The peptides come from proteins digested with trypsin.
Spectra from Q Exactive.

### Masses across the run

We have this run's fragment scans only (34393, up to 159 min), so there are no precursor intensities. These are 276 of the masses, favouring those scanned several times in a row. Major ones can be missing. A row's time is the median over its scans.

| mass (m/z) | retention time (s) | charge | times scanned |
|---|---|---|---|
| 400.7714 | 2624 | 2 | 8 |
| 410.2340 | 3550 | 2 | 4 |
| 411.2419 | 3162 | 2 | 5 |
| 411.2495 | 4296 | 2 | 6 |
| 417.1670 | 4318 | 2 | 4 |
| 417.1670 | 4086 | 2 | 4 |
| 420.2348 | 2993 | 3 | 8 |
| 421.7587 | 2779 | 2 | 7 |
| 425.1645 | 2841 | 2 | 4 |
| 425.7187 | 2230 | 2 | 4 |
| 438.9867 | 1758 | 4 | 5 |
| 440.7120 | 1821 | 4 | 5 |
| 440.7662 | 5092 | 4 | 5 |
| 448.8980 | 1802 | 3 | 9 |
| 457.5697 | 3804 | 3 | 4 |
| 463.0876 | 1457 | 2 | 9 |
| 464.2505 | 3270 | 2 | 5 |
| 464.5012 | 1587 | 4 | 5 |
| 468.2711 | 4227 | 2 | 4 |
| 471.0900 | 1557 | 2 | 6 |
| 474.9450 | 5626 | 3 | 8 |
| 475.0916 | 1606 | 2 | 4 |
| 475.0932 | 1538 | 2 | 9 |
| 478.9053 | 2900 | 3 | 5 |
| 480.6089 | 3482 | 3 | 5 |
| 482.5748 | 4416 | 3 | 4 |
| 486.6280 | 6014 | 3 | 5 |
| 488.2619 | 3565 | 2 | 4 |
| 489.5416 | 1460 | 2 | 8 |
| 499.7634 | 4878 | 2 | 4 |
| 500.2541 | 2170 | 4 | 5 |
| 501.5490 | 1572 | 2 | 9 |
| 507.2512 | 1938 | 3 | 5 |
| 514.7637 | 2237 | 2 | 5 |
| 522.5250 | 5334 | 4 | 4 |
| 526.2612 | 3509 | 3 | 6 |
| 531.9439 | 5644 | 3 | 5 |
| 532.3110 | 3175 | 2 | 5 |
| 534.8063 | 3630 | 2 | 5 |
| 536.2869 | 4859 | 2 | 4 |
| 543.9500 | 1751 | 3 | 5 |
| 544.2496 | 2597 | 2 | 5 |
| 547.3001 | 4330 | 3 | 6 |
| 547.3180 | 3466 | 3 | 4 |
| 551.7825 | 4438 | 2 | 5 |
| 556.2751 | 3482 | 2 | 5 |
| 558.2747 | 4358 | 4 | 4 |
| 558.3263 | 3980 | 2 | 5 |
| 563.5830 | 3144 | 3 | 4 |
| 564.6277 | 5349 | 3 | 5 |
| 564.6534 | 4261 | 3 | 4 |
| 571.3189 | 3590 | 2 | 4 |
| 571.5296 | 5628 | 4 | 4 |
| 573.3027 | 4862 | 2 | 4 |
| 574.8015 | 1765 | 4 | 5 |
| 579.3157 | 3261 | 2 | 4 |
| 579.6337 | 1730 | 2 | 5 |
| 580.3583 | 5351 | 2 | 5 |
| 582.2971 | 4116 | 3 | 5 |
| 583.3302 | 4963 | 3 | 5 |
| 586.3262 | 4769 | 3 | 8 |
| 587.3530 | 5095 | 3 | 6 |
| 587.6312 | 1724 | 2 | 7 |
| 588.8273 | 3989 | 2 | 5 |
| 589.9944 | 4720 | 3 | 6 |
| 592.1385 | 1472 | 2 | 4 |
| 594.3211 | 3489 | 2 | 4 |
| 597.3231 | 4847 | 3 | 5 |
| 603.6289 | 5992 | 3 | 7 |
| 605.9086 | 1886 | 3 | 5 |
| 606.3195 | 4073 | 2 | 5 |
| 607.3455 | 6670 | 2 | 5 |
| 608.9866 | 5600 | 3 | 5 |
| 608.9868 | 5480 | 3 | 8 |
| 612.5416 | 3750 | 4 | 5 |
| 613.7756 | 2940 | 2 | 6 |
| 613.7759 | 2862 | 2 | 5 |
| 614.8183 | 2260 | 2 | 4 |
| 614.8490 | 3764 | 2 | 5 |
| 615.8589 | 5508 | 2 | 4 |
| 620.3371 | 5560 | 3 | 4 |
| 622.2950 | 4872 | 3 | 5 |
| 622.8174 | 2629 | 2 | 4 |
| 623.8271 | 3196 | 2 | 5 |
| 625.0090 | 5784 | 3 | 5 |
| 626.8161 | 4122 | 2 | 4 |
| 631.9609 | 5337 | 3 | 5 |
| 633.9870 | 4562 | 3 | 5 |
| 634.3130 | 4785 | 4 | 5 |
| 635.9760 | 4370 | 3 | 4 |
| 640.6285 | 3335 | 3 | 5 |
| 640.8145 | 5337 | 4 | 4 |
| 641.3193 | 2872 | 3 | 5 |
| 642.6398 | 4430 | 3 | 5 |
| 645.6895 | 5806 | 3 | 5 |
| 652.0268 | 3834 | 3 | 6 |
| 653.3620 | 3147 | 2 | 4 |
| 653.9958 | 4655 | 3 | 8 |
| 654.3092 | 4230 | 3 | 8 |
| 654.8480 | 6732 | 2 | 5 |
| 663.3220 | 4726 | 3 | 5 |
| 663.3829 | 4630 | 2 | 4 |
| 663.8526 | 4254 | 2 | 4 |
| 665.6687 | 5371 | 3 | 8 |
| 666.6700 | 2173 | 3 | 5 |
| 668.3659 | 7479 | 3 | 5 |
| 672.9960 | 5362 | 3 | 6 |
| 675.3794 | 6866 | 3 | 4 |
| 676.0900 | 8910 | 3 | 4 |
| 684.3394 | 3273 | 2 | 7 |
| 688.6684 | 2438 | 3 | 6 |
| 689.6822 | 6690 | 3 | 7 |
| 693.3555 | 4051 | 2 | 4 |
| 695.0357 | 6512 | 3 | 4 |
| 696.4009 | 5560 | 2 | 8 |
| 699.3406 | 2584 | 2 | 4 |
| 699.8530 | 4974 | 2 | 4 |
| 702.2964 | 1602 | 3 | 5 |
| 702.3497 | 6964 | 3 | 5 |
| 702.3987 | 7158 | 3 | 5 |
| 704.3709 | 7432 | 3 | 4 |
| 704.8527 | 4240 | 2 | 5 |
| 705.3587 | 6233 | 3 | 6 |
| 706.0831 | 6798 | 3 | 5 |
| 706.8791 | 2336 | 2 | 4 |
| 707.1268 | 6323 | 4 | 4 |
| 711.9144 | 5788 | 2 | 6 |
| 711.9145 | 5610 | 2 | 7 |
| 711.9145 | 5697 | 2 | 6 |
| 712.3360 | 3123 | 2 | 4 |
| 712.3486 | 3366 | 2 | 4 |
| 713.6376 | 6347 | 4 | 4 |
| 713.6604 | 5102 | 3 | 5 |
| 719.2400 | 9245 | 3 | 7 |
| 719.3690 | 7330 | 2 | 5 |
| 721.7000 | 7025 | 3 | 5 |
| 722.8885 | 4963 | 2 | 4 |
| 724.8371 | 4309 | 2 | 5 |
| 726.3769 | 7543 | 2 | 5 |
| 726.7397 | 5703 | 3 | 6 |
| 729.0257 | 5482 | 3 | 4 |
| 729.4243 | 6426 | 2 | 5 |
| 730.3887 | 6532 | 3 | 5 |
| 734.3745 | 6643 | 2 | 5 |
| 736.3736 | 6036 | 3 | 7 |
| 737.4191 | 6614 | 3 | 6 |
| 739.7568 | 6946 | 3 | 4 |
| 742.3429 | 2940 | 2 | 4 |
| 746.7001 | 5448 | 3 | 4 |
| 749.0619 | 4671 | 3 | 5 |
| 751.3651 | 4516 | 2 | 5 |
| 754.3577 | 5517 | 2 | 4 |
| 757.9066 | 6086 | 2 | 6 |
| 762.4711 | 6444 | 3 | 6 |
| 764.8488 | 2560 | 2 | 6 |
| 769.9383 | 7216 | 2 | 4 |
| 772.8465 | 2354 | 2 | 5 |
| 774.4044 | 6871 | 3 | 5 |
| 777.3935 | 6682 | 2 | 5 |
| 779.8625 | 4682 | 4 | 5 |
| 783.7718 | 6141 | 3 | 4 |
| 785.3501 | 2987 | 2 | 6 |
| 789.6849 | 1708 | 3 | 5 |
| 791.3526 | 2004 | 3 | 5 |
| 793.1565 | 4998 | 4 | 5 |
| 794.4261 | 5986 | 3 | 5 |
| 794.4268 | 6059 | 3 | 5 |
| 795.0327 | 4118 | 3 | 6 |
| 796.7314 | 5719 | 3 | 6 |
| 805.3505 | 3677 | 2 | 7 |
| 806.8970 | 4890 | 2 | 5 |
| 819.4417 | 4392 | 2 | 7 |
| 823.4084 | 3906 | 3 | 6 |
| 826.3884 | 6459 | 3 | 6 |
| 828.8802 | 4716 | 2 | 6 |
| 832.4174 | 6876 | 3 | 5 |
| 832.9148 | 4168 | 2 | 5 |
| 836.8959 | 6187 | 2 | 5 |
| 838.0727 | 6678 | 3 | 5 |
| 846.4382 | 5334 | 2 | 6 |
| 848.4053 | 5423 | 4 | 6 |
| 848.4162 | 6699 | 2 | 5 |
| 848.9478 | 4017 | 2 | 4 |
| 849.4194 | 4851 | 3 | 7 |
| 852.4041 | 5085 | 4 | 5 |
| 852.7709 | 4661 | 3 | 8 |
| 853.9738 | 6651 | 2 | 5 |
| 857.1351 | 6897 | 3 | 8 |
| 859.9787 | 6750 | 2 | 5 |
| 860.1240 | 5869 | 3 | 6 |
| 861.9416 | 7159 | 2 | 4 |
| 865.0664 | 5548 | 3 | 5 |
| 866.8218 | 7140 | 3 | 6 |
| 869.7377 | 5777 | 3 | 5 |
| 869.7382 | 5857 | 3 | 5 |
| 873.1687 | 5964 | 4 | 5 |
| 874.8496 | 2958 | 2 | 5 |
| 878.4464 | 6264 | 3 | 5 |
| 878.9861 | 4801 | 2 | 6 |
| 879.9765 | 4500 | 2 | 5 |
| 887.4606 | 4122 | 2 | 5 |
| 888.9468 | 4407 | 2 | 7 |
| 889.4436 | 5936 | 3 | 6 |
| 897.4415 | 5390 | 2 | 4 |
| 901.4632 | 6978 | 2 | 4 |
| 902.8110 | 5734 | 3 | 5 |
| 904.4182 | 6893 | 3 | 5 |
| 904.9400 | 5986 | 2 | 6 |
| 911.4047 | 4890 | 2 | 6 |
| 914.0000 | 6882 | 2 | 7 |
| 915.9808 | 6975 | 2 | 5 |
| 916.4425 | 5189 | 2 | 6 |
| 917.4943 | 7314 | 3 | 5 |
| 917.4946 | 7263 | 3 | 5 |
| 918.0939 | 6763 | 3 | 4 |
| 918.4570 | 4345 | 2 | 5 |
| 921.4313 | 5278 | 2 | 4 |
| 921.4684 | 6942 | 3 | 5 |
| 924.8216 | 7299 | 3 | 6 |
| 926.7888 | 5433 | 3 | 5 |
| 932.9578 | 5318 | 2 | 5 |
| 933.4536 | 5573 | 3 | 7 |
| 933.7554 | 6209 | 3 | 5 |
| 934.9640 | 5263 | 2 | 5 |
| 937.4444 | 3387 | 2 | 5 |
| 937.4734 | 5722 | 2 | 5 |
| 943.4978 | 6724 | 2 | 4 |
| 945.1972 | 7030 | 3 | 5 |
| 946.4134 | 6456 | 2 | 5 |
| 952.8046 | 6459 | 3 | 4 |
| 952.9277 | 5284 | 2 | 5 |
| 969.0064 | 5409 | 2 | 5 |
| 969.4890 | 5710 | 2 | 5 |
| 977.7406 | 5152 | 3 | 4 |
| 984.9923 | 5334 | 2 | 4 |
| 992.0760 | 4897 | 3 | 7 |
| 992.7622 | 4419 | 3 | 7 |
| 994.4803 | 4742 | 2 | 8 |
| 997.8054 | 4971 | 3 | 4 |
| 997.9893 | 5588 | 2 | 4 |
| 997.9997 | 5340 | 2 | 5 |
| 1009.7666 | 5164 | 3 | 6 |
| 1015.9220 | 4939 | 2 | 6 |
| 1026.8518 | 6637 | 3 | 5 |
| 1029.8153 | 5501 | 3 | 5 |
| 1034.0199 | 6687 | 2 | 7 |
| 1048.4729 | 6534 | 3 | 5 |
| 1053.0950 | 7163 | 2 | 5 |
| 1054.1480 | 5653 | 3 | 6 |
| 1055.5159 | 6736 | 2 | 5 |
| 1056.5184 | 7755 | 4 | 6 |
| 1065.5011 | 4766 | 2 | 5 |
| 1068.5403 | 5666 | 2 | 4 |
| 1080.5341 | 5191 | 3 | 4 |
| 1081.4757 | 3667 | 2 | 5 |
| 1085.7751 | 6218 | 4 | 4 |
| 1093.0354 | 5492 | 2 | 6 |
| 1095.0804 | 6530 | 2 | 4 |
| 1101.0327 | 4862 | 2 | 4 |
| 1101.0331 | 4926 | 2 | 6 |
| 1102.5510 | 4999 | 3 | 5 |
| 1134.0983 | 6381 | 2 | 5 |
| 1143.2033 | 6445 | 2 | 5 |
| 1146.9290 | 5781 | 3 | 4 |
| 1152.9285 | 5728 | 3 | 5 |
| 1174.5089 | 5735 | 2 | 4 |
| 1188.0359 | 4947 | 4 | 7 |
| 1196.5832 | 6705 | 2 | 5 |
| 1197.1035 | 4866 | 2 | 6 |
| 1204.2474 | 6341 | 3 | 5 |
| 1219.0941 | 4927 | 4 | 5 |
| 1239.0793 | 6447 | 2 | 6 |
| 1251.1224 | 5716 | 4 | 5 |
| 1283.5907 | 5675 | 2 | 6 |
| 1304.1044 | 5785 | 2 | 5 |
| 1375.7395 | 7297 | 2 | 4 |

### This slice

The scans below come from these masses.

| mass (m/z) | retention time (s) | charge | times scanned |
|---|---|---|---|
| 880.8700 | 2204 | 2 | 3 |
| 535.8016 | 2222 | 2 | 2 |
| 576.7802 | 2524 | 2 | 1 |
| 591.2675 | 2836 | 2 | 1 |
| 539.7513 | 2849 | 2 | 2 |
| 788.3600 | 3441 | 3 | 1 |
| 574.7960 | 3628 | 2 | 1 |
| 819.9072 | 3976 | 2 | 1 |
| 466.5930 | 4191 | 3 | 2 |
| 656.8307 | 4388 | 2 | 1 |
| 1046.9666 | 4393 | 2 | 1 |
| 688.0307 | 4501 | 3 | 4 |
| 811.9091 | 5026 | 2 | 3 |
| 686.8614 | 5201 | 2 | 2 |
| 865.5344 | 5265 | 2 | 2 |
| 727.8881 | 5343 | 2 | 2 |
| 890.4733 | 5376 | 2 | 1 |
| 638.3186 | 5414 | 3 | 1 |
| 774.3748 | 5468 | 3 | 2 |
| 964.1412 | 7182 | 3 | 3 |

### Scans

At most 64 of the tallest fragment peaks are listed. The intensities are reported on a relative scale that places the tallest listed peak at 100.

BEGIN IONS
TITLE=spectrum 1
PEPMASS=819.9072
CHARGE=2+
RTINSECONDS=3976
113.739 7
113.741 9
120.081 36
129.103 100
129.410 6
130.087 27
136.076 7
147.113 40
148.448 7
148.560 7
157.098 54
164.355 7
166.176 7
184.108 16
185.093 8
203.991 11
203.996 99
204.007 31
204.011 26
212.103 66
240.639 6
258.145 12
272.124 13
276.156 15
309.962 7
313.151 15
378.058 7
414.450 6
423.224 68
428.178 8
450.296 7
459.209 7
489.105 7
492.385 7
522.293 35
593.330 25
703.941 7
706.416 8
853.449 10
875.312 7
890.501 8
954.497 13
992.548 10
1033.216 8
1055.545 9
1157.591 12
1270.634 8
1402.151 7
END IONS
Possible peptides:
  GVDPNTTTM(ox)LAVFEK, probability 99%
Peak assignments: {"120.081": "immonium F", "129.103": "a2", "130.087": "y1-NH3", "147.113": "y1", "157.098": "b2", "184.108": "int. PN-CO", "212.103": "int. PN", "258.145": "y2-H2O", "272.124": "b3", "276.156": "y2", "313.151": "int. PNT", "423.224": "y3", "428.178": "int. DPNT", "522.293": "y4", "593.330": "y5", "706.416": "y6", "853.449": "y7", "890.501": "y8-CH4SO", "954.497": "y8", "1055.545": "y9", "1270.634": "y11"}

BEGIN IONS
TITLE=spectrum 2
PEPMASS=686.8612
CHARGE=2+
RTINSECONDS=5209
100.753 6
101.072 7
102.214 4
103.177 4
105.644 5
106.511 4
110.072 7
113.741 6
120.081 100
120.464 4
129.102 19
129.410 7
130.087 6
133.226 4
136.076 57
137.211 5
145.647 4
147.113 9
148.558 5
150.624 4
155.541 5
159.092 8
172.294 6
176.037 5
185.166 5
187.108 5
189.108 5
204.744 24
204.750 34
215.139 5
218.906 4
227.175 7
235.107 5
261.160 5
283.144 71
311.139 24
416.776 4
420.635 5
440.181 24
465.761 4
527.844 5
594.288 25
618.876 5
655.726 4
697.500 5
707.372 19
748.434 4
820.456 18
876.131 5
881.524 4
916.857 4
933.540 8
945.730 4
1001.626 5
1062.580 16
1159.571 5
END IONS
Possible peptides:
  FYEILLGDQFK, probability 99%
Peak assignments: {"101.072": "immonium Q", "120.081": "immonium F", "129.102": "y1-H2O", "130.087": "y1-NH3", "136.076": "immonium Y", "147.113": "y1", "227.175": "int. IL", "283.144": "a2", "311.139": "b2", "440.181": "b3", "594.288": "y5", "707.372": "y6", "820.456": "y7", "933.540": "y8", "1062.580": "y9"}

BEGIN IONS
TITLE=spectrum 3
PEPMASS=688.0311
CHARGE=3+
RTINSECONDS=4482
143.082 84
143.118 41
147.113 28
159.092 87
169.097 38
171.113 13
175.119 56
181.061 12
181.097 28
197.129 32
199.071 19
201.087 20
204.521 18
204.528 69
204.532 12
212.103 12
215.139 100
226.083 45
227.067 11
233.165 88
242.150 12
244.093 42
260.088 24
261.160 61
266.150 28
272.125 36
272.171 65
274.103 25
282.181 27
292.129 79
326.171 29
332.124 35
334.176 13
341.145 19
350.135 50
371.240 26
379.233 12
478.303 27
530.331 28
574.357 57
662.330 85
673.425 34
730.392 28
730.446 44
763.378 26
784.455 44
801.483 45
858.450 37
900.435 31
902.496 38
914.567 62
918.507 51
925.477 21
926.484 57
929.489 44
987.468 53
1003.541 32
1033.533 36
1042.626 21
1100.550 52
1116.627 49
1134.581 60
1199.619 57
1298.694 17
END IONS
Possible peptides:
  AAENPPALVVLSHTPMSATR, probability 99%
Peak assignments: {"143.082": "b2", "175.119": "y1", "266.150": "int. PPA", "272.125": "b3", "282.181": "int. PAL", "341.145": "int. ENP", "379.233": "int. PPAL", "478.303": "int. PPALV", "662.330": "y6", "763.378": "y7", "858.450": "b17^2", "900.435": "y8", "987.468": "y9", "1100.550": "y10", "1199.619": "y11", "1298.694": "y12"}

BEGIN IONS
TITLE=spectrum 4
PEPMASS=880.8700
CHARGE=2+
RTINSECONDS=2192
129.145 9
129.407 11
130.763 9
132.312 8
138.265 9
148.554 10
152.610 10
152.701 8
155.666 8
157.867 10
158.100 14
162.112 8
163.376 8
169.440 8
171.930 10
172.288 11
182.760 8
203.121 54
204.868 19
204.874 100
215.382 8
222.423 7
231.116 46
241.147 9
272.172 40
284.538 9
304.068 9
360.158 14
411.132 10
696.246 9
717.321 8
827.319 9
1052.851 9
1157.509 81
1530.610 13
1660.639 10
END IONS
Possible peptides:
  MVEDEPNTEEEGEPR, probability 90%
Peak assignments: {"203.121": "a2", "231.116": "b2", "272.172": "y2", "360.158": "b3", "1157.509": "y10", "1530.610": "y13"}

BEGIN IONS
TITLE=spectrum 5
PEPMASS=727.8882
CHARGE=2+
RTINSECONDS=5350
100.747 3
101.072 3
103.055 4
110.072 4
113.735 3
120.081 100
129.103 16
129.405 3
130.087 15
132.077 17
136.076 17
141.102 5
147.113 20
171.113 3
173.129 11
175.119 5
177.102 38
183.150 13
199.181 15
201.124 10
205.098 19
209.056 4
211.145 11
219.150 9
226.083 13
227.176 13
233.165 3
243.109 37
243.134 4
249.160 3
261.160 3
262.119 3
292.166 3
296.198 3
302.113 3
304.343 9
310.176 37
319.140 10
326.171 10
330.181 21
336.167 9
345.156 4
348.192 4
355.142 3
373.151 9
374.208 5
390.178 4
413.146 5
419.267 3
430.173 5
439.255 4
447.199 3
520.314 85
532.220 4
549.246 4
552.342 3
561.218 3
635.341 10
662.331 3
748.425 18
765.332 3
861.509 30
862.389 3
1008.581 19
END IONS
Possible peptides:
  GFNQFILDPIYK, probability 99%
Peak assignments: {"101.072": "immonium Q", "120.081": "immonium F", "129.103": "y1-H2O", "130.087": "y1-NH3", "136.076": "immonium Y", "147.113": "y1", "177.102": "a2", "183.150": "int. PI-CO", "199.181": "int. IL-CO", "205.098": "b2", "211.145": "int. PI", "227.176": "int. IL", "233.165": "int. FI-CO", "243.109": "int. NQ", "261.160": "int. FI", "262.119": "int. FN", "292.166": "y2-H2O", "302.113": "b3-NH3", "310.176": "y2", "319.140": "b3", "326.171": "int. LDP", "374.208": "int. PIY", "390.178": "int. FNQ", "430.173": "b4-NH3", "439.255": "int. ILDP", "447.199": "b4", "520.314": "y4", "635.341": "y5", "748.425": "y6", "861.509": "y7", "1008.581": "y8"}

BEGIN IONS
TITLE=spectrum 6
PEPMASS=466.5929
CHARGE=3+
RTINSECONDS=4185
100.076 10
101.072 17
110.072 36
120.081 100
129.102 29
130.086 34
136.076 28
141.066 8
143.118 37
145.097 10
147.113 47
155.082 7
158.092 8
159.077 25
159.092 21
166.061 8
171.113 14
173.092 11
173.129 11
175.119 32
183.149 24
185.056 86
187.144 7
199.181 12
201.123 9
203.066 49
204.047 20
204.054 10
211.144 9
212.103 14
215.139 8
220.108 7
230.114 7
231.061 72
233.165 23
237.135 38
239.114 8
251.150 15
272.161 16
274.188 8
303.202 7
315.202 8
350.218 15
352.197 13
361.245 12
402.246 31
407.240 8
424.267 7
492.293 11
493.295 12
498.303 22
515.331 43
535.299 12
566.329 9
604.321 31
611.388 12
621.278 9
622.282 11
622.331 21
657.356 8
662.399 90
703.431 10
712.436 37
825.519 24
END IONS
Possible peptides:
  DDATGLLTLHTLK, probability 99%
Peak assignments: {"110.072": "immonium H", "129.102": "y1-H2O", "130.086": "y1-NH3", "147.113": "y1", "203.066": "a2", "212.103": "int. ATG-H2O", "230.114": "int. ATG", "231.061": "b2", "272.161": "int. TGL", "352.197": "int. TLH", "361.245": "y3", "498.303": "y4", "611.388": "y5", "712.436": "y6", "825.519": "y7"}
Probable co-eluting peptide: VHLGQSIFLQVR (3+, m/z 466.27): y1 175.119, b2 237.135, y2 274.188, b3 350.218, y3 402.246, b4 407.240, y4 515.331, b5 535.299, b6 622.331, y5 662.399

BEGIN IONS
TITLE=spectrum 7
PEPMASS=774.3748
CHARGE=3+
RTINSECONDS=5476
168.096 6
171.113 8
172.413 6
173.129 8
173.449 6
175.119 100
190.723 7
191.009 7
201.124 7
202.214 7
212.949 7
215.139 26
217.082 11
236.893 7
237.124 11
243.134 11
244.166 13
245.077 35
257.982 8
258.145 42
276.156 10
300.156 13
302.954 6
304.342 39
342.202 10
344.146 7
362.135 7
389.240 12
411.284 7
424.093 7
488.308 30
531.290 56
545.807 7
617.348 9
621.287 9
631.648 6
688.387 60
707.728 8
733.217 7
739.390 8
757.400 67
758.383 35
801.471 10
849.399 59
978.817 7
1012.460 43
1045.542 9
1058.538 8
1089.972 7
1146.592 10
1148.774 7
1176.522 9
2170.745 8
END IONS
Possible peptides:
  KYDVDEVYYTDEIAEVLEK, probability 99%
Peak assignments: {"258.145": "y2-H2O", "276.156": "y2", "300.156": "int. AEV", "342.202": "int. EVL", "344.146": "int. VDE", "389.240": "y3", "488.308": "y4", "617.348": "y5", "621.287": "b5", "688.387": "y6", "801.471": "y7", "849.399": "b7", "1012.460": "b8", "1045.542": "y9", "1146.592": "y10"}

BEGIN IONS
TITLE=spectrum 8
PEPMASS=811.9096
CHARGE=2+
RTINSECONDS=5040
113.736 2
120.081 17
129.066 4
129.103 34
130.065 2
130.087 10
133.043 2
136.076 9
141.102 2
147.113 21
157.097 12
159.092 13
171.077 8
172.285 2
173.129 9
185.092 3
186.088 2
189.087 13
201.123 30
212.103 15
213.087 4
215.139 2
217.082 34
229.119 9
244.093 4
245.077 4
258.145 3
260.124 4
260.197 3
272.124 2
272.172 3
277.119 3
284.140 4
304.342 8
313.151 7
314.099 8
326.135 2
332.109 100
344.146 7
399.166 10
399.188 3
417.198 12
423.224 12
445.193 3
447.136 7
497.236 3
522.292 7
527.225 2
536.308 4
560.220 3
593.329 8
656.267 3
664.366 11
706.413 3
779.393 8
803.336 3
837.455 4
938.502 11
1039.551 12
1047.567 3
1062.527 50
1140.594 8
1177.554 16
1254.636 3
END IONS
Compared with scan 1, the neutral mass is about 16.00 Da lighter. The peaks in common include scan 1's b2, b3, y1, y3, y4, y5 and y6. Shifted by that mass: that scan's y7 to 837.455, y8 to 938.502, y9 to 1039.551, y11 to 1254.636.
Possible peptides:
  GVDPNTTTMLAVFEK, probability 99%
Peak assignments: {"120.081": "immonium F", "129.103": "a2", "130.087": "y1-NH3", "147.113": "y1", "157.097": "b2", "258.145": "y2-H2O", "272.124": "b3", "313.151": "int. PNT", "423.224": "y3", "522.292": "y4", "593.329": "y5", "706.413": "y6", "837.455": "y7", "938.502": "y8", "1039.551": "y9", "1140.594": "y10", "1254.636": "y11"}
Probable co-eluting peptide: TDDIDPWDQEFLK (2+, m/z 811.37): b2 217.082, y2 260.197, b3 332.109, b4 445.193, y4 536.308, b5 560.220, y5 664.366, y6 779.393, y8 1062.527, y9 1177.554

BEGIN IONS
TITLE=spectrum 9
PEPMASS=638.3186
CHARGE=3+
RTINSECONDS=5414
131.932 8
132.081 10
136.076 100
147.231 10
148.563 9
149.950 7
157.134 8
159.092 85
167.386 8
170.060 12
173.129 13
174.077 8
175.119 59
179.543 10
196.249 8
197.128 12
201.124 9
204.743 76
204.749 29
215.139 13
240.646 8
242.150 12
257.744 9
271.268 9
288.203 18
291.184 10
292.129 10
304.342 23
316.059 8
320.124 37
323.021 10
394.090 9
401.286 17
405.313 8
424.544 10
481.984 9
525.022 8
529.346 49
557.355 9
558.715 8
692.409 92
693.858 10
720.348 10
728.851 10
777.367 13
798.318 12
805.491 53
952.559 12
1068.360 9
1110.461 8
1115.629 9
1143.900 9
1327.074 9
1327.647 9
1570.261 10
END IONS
Possible peptides:
  LSNDHAC(cam)YFLYQILR, probability 99%
Peak assignments: {"136.076": "immonium Y", "173.129": "a2", "175.119": "y1", "201.124": "b2", "242.150": "int. QI", "288.203": "y2", "292.129": "int. YQ", "401.286": "y3", "529.346": "y4", "692.409": "y5", "798.318": "b7", "805.491": "y6", "952.559": "y7", "1115.629": "y8"}

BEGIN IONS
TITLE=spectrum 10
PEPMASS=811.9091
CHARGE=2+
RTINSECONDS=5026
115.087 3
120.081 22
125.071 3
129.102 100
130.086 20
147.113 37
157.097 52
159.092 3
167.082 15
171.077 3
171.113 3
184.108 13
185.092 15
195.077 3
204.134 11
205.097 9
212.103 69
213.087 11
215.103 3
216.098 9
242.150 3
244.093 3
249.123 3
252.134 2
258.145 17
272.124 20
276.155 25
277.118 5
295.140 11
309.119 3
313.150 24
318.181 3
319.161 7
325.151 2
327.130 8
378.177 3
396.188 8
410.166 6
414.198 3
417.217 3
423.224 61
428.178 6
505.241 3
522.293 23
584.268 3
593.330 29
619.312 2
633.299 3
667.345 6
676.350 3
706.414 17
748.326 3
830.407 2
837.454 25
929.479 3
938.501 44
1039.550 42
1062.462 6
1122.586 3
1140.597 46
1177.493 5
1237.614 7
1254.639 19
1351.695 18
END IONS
Same precursor as scan 8 and at about the same time. The peaks in common include scan 8's y4, y5, y6, y7, y8, y9, y10 and y11.
Possible peptides:
  GVDPNTTTMLAVFEK, probability 99%
Peak assignments: {"120.081": "immonium F", "129.102": "a2", "130.086": "y1-NH3", "147.113": "y1", "157.097": "b2", "171.113": "int. AV", "184.108": "int. PN-CO", "185.092": "int. DP-CO", "212.103": "int. PN", "213.087": "int. DP", "215.103": "int. VD", "216.098": "int. NT", "249.123": "int. FE-CO", "258.145": "y2-H2O", "272.124": "b3", "276.155": "y2", "277.118": "int. FE", "295.140": "int. PNT-H2O", "313.150": "int. PNT", "318.181": "int. AVF", "327.130": "int. DPN", "414.198": "int. PNTT", "417.217": "int. TMLA", "423.224": "y3", "428.178": "int. DPNT", "522.293": "y4", "584.268": "b6", "593.330": "y5", "619.312": "y11-NH3^2", "667.345": "y12-H2O^2", "676.350": "y12^2", "706.414": "y6", "837.454": "y7", "938.501": "y8", "1039.550": "y9", "1122.586": "y10-H2O", "1140.597": "y10", "1237.614": "y11-NH3", "1254.639": "y11", "1351.695": "y12"}

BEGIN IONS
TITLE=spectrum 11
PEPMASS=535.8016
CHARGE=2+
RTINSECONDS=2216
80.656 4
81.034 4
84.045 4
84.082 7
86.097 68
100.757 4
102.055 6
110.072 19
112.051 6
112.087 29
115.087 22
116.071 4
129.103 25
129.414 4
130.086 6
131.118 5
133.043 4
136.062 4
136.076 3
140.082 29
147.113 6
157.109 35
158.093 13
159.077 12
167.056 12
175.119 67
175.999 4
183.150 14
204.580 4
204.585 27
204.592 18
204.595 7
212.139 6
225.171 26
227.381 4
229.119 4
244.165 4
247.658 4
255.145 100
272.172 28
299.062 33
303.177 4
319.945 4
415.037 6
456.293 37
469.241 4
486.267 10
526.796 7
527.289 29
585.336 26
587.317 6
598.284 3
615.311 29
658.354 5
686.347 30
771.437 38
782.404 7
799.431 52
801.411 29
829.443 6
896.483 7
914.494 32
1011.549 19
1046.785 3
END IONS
Possible peptides:
  RLSEEALPR, probability 99%
Peak assignments: {"84.045": "immonium E-H2O", "86.097": "immonium L/I", "102.055": "immonium E", "112.087": "immonium R-NH3", "157.109": "y1-H2O", "158.093": "y1-NH3", "175.119": "y1", "255.145": "y2-NH3", "272.172": "y2", "456.293": "y4", "469.241": "b4-NH3", "486.267": "b4", "526.796": "precursor-H2O^2", "527.289": "precursor-NH3^2", "585.336": "y5", "587.317": "a5", "598.284": "b5-NH3", "615.311": "b5", "658.354": "a6", "686.347": "b6", "771.437": "a7", "782.404": "b7-NH3", "799.431": "b7", "801.411": "y7", "896.483": "b8", "914.494": "y8"}

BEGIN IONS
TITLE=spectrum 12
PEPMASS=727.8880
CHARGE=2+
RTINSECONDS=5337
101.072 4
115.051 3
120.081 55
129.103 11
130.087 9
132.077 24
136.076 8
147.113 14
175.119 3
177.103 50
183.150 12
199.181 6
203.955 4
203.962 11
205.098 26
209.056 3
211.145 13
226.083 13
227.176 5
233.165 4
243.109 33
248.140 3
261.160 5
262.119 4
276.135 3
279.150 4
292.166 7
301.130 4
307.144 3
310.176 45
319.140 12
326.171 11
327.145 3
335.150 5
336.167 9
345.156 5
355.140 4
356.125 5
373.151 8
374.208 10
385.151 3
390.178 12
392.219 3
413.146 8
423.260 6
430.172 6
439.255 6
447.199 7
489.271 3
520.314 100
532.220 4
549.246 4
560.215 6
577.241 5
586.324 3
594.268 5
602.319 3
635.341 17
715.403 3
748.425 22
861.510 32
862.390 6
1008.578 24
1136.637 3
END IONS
The same precursor as scan 5 and at about the same time. Recurring here: scan 5's b4, y1, y2, y4, y5, y6, y7 and y8.
Possible peptides:
  GFNQFILDPIYK, probability 99%
Peak assignments: {"101.072": "immonium Q", "120.081": "immonium F", "129.103": "y1-H2O", "130.087": "y1-NH3", "136.076": "immonium Y", "147.113": "y1", "177.103": "a2", "183.150": "int. PI-CO", "199.181": "int. IL-CO", "205.098": "b2", "211.145": "int. PI", "227.176": "int. IL", "233.165": "int. FI-CO", "243.109": "int. NQ", "248.140": "int. QF-CO", "261.160": "int. FI", "262.119": "int. FN", "276.135": "int. QF", "292.166": "y2-H2O", "301.130": "b3-H2O", "310.176": "y2", "319.140": "b3", "326.171": "int. LDP", "374.208": "int. PIY", "390.178": "int. FNQ", "423.260": "y3", "430.172": "b4-NH3", "439.255": "int. ILDP", "447.199": "b4", "489.271": "int. FILD", "520.314": "y4", "577.241": "b5-NH3", "594.268": "b5", "635.341": "y5", "748.425": "y6", "861.510": "y7", "1008.578": "y8", "1136.637": "y9"}

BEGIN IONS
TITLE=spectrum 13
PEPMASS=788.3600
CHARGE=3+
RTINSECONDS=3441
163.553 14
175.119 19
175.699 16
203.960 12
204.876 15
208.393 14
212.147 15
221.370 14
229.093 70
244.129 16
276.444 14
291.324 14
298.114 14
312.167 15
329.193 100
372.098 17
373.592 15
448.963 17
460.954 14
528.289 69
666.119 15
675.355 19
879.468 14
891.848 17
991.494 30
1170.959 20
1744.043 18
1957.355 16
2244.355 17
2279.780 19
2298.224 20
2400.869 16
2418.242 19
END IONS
Possible peptides:
  NNC(cam)YNYAN(deam)DKITNTFAQPGR selected as M+1, probability 30%
  NNC(cam)YN(deam)YANDKITNTFAQPGR selected as M+1, probability 30%
  NNC(cam)YNYANDKITNTFAQPGR selected as M+2, probability 25%
Peak assignments, taking the likeliest candidate: {"175.119": "y1", "229.093": "b2", "244.129": "int. DK", "312.167": "y3-NH3", "329.193": "y3", "372.098": "b3-NH3", "528.289": "y5", "675.355": "y6", "991.494": "y9"}

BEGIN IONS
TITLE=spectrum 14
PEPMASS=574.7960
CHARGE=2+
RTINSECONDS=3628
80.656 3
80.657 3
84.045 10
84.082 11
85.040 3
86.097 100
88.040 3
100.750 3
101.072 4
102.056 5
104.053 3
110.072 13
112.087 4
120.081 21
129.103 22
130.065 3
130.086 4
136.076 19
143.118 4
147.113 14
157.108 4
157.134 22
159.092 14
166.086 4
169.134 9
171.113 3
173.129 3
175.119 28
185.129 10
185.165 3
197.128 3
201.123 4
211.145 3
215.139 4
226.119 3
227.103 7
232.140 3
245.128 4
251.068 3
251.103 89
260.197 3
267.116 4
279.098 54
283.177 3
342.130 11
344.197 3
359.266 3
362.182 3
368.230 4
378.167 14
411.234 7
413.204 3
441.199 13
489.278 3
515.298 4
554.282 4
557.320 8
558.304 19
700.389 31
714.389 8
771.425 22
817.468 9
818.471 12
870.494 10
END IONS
Possible peptides:
  DYVAPEDVLK, probability 99%
Peak assignments: {"84.045": "immonium E-H2O", "84.082": "immonium K-NH3", "86.097": "immonium L/I", "88.040": "a1", "102.056": "immonium E", "129.103": "y1-H2O", "130.086": "y1-NH3", "136.076": "immonium Y", "143.118": "int. VA-CO", "147.113": "y1", "171.113": "int. VA", "227.103": "int. PE", "251.103": "a2", "260.197": "y2", "279.098": "b2", "342.130": "int. PED", "359.266": "y3", "378.167": "b3", "441.199": "int. PEDV", "554.282": "int. PEDVL", "700.389": "y6", "771.425": "y7", "870.494": "y8"}

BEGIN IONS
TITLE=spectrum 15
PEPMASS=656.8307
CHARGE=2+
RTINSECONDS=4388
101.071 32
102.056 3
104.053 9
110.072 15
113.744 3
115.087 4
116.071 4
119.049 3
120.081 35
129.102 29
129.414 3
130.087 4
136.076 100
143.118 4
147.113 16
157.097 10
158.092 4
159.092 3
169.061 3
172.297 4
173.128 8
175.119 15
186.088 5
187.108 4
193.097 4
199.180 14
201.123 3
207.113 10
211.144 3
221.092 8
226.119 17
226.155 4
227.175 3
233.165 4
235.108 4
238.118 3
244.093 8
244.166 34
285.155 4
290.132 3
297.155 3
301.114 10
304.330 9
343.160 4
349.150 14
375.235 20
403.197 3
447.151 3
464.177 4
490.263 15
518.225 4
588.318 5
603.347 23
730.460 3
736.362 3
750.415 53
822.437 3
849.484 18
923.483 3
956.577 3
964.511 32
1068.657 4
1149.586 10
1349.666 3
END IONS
Possible peptides:
  YGQDVFIDSLR, probability 99%
Peak assignments: {"101.071": "immonium Q", "120.081": "immonium F", "136.076": "immonium Y", "158.092": "y1-NH3", "173.128": "int. SL-CO", "175.119": "y1", "186.088": "int. GQ", "193.097": "a2", "201.123": "int. SL", "221.092": "b2", "244.093": "int. QD", "301.114": "int. GQD", "343.160": "int. QDV", "349.150": "b3", "375.235": "y3", "447.151": "b4-NH3", "464.177": "b4", "490.263": "y4", "603.347": "y5", "750.415": "y6", "849.484": "y7", "964.511": "y8", "1149.586": "y10"}

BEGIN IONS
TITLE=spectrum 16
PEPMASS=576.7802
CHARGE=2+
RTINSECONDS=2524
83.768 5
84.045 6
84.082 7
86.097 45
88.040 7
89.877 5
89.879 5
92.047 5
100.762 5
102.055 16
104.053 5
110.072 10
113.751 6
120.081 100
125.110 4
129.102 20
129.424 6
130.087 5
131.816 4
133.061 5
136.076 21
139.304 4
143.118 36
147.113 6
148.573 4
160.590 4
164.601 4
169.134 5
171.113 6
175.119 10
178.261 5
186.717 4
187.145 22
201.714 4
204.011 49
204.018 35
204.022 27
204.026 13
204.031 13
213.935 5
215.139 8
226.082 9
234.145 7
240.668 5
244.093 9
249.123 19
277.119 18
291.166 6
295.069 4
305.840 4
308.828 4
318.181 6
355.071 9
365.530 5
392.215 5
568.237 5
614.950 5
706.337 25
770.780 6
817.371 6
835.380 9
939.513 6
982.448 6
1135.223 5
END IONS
Possible peptides:
  GLFEGQETGSK, probability 95%
Peak assignments: {"84.045": "immonium E-H2O", "84.082": "immonium K-NH3", "86.097": "immonium L/I", "102.055": "immonium E", "120.081": "immonium F", "129.102": "y1-H2O", "130.087": "y1-NH3", "143.118": "a2", "147.113": "y1", "171.113": "b2", "234.145": "y2", "291.166": "y3", "318.181": "b3", "392.215": "y4", "706.337": "y7", "817.371": "y8-H2O", "835.380": "y8", "982.448": "y9"}

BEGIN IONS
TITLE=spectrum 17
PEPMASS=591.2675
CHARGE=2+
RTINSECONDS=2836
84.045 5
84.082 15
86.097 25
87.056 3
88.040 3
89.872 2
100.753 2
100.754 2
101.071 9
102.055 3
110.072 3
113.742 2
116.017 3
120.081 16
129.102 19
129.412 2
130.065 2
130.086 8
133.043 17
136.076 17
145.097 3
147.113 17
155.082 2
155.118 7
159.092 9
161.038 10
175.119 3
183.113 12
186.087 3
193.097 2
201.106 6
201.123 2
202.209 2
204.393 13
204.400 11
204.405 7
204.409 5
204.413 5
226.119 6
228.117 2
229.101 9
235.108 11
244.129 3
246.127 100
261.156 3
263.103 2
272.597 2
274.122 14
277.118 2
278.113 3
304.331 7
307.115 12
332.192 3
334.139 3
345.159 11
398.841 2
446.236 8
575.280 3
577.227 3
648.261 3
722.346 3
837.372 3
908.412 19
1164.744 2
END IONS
Possible peptides:
  C(cam)LADFENANK, probability 99%
Peak assignments: {"84.045": "immonium E-H2O", "84.082": "immonium K-NH3", "86.097": "immonium L/I", "87.056": "immonium N", "88.040": "immonium D", "102.055": "immonium E", "120.081": "immonium F", "129.102": "y1-H2O", "130.086": "y1-NH3", "133.043": "a1", "147.113": "y1", "186.087": "int. NA", "235.108": "int. DF-CO", "244.129": "y2-NH3", "246.127": "a2", "261.156": "y2", "263.103": "int. DF", "274.122": "b2", "277.118": "int. FE", "332.192": "y3", "334.139": "int. ADF", "345.159": "b3", "446.236": "y4", "575.280": "y5", "722.346": "y6", "837.372": "y7", "908.412": "y8"}

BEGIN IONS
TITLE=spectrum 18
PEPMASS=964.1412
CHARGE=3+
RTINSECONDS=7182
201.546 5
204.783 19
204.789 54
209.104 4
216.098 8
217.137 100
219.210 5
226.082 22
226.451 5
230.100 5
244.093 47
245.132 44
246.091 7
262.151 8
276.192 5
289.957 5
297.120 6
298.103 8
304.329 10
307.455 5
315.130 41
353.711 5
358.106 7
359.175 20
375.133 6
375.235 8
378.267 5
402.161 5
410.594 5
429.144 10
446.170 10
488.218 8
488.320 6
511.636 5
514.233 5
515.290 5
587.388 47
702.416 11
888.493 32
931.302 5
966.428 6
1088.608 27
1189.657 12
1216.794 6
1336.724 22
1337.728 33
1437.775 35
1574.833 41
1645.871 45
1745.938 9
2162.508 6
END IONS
Possible peptides:
  LMNEAGESDQAVAHTFTSIWDVLLSR, probability 99%
Peak assignments: {"209.104": "int. AH", "216.098": "int. NE-CO", "217.137": "a2", "226.082": "int. NE-H2O", "244.093": "int. NE", "245.132": "b2", "246.091": "int. MN", "262.151": "y2", "297.120": "int. NEA-H2O", "315.130": "int. NEA", "359.175": "b3", "375.133": "int. MNE", "375.235": "y3", "402.161": "int. SDQA", "446.170": "int. MNEA", "488.218": "b4", "488.320": "y4", "587.388": "y5", "702.416": "y6", "888.493": "y7", "1088.608": "y9", "1189.657": "y10", "1336.724": "y11", "1337.728": "y11+i", "1437.775": "y12", "1574.833": "y13", "1645.871": "y14"}

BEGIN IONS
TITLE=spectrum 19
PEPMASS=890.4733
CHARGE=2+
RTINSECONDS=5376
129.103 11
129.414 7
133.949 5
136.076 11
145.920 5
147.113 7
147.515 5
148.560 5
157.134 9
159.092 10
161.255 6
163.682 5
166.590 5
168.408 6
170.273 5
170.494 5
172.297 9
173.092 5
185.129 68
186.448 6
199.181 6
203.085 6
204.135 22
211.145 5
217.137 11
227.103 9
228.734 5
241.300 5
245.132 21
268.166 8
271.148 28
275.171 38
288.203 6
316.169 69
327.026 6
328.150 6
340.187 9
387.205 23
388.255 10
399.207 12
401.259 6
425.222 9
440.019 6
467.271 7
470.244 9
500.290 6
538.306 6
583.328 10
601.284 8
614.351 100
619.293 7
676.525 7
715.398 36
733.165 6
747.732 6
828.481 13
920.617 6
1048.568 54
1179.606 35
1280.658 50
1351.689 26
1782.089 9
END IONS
Possible peptides:
  IAMLATMGYITPEIAGK, probability 99%
Peak assignments: {"129.103": "y1-H2O", "136.076": "immonium Y", "147.113": "y1", "157.134": "a2", "173.092": "int. AT", "185.129": "b2", "203.085": "int. AM", "204.135": "y2", "217.137": "int. ML-CO", "227.103": "int. PE", "245.132": "int. ML", "275.171": "y3", "316.169": "b3", "328.150": "int. TPE", "340.187": "int. PEI", "387.205": "int. AMLA", "388.255": "y4", "500.290": "b5", "583.328": "b6-H2O", "614.351": "y6", "715.398": "y7", "828.481": "y8", "1048.568": "y10", "1179.606": "y11", "1280.658": "y12", "1351.689": "y13"}

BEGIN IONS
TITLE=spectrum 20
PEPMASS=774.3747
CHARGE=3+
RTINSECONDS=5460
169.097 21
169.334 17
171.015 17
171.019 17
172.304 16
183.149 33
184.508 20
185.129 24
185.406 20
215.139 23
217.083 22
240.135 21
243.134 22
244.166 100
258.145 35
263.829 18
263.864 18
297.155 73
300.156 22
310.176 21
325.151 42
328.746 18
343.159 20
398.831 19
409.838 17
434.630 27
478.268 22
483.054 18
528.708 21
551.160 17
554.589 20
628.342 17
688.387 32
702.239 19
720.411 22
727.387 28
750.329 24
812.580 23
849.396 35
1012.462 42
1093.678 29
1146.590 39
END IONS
The same precursor as scan 7 and at about the same time. The peaks in common include scan 7's b7, b8, y6 and y10.
Possible peptides:
  KYDVDEVYYTDEIAEVLEK, probability 90%
Peak assignments: {"258.145": "y2-H2O", "688.387": "y6", "750.329": "b6", "849.396": "b7", "1012.462": "b8", "1146.590": "y10"}

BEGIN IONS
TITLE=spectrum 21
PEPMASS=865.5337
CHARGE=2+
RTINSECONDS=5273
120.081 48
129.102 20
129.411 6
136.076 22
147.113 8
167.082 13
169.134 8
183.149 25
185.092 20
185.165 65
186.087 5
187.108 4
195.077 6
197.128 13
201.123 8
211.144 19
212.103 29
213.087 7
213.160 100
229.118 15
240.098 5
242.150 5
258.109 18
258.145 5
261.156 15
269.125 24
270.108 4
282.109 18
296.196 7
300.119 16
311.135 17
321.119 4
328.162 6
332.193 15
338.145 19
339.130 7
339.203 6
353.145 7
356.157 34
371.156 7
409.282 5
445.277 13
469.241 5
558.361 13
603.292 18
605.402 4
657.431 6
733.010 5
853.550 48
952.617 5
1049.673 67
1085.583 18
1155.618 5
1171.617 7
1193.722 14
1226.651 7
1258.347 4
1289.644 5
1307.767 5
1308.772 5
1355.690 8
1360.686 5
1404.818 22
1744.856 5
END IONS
Possible peptides:
  VILPNGSPVPVVLLANK, probability 99%
Peak assignments: {"129.102": "y1-H2O", "147.113": "y1", "167.082": "int. SP-H2O", "169.134": "int. PV-CO", "183.149": "int. LP-CO", "185.092": "int. SP", "185.165": "a2", "186.087": "int. AN", "197.128": "int. PV", "211.144": "int. LP", "212.103": "int. PN", "213.160": "b2", "261.156": "y2", "269.125": "int. PNG", "296.196": "int. VPV", "332.193": "y3", "356.157": "int. PNGS", "409.282": "int. PVVL", "445.277": "y4", "558.361": "y5", "605.402": "int. PVPVVL", "657.431": "y6", "853.550": "y8", "952.617": "y9", "1049.673": "y10", "1193.722": "y12", "1307.767": "y13", "1308.772": "y13+i", "1404.818": "y14"}

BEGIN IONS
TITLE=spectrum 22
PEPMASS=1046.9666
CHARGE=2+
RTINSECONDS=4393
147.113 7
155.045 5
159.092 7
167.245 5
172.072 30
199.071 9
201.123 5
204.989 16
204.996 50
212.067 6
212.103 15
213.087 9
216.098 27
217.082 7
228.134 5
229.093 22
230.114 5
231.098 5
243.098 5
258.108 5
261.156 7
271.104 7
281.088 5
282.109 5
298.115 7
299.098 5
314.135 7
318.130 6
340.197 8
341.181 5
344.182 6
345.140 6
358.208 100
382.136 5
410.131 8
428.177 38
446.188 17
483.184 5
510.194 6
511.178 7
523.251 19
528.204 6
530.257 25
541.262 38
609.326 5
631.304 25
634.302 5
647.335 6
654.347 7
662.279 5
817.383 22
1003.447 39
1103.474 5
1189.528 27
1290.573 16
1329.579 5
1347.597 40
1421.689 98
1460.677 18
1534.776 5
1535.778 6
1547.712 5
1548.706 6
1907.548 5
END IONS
Possible peptides:
  NGGSETSLGTWGEWTGDPNK, probability 99%
Peak assignments: {"147.113": "y1", "155.045": "b2-NH3", "159.092": "immonium W", "172.072": "b2", "199.071": "int. SE-H2O", "201.123": "int. SL", "212.067": "b3-NH3", "212.103": "int. PN", "213.087": "int. DP", "217.082": "int. SE", "229.093": "b3", "231.098": "int. ET", "261.156": "y2", "298.115": "b4-H2O", "299.098": "b4-NH3", "318.130": "int. SET", "340.197": "y3-H2O", "341.181": "y3-NH3", "358.208": "y3", "528.204": "b6-H2O", "530.257": "y5", "631.304": "y6", "817.383": "y7", "1003.447": "y9", "1189.528": "y10", "1290.573": "y11", "1329.579": "y12-H2O", "1347.597": "y12", "1460.677": "y13", "1547.712": "y14", "1548.706": "y14+i"}

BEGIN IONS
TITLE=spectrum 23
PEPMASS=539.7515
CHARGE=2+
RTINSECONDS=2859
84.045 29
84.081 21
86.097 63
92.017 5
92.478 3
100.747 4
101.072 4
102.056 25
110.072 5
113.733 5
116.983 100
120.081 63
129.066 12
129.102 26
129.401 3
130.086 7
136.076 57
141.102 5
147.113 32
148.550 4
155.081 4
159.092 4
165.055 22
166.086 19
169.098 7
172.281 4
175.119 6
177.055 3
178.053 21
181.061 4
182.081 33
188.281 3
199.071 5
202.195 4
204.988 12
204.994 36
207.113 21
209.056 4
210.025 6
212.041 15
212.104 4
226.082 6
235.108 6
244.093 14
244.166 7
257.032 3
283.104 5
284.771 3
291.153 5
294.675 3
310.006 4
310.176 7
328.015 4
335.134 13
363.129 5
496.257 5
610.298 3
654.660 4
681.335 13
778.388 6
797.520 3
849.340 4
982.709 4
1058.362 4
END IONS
Possible peptides:
  ENGPANWYK, probability 99%
Peak assignments: {"84.045": "immonium E-H2O", "84.081": "immonium K-NH3", "102.056": "a1", "129.102": "y1-H2O", "130.086": "y1-NH3", "136.076": "immonium Y", "147.113": "y1", "159.092": "immonium W", "226.082": "b2-H2O", "244.093": "b2", "283.104": "b3-H2O", "310.176": "y2", "496.257": "y3", "610.298": "y4", "681.335": "y5", "778.388": "y6"}

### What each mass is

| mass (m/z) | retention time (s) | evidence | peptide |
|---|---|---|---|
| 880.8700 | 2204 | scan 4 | MVEDEPNTEEEGEPR |
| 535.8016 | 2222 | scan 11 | RLSEEALPR |
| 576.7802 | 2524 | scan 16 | GLFEGQETGSK |
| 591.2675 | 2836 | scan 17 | C(cam)LADFENANK |
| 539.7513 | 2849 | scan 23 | ENGPANWYK |
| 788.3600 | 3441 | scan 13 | NNC(cam)YNYAN(deam)DKITNTFAQPGR selected as M+1 (uncertain) |
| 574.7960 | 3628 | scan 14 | DYVAPEDVLK |
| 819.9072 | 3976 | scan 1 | GVDPNTTTM(ox)LAVFEK |
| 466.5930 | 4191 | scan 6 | DDATGLLTLHTLK |
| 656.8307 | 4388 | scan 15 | YGQDVFIDSLR |
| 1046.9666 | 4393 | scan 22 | NGGSETSLGTWGEWTGDPNK |
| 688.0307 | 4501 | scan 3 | AAENPPALVVLSHTPMSATR |
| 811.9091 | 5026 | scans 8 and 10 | GVDPNTTTMLAVFEK |
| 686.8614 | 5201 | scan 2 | FYEILLGDQFK |
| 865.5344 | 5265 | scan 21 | VILPNGSPVPVVLLANK |
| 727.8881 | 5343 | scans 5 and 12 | GFNQFILDPIYK |
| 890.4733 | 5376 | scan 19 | IAMLATMGYITPEIAGK |
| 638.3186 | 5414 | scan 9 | LSNDHAC(cam)YFLYQILR |
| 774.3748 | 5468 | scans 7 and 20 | KYDVDEVYYTDEIAEVLEK |
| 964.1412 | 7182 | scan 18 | LMNEAGESDQAVAHTFTSIWDVLLSR |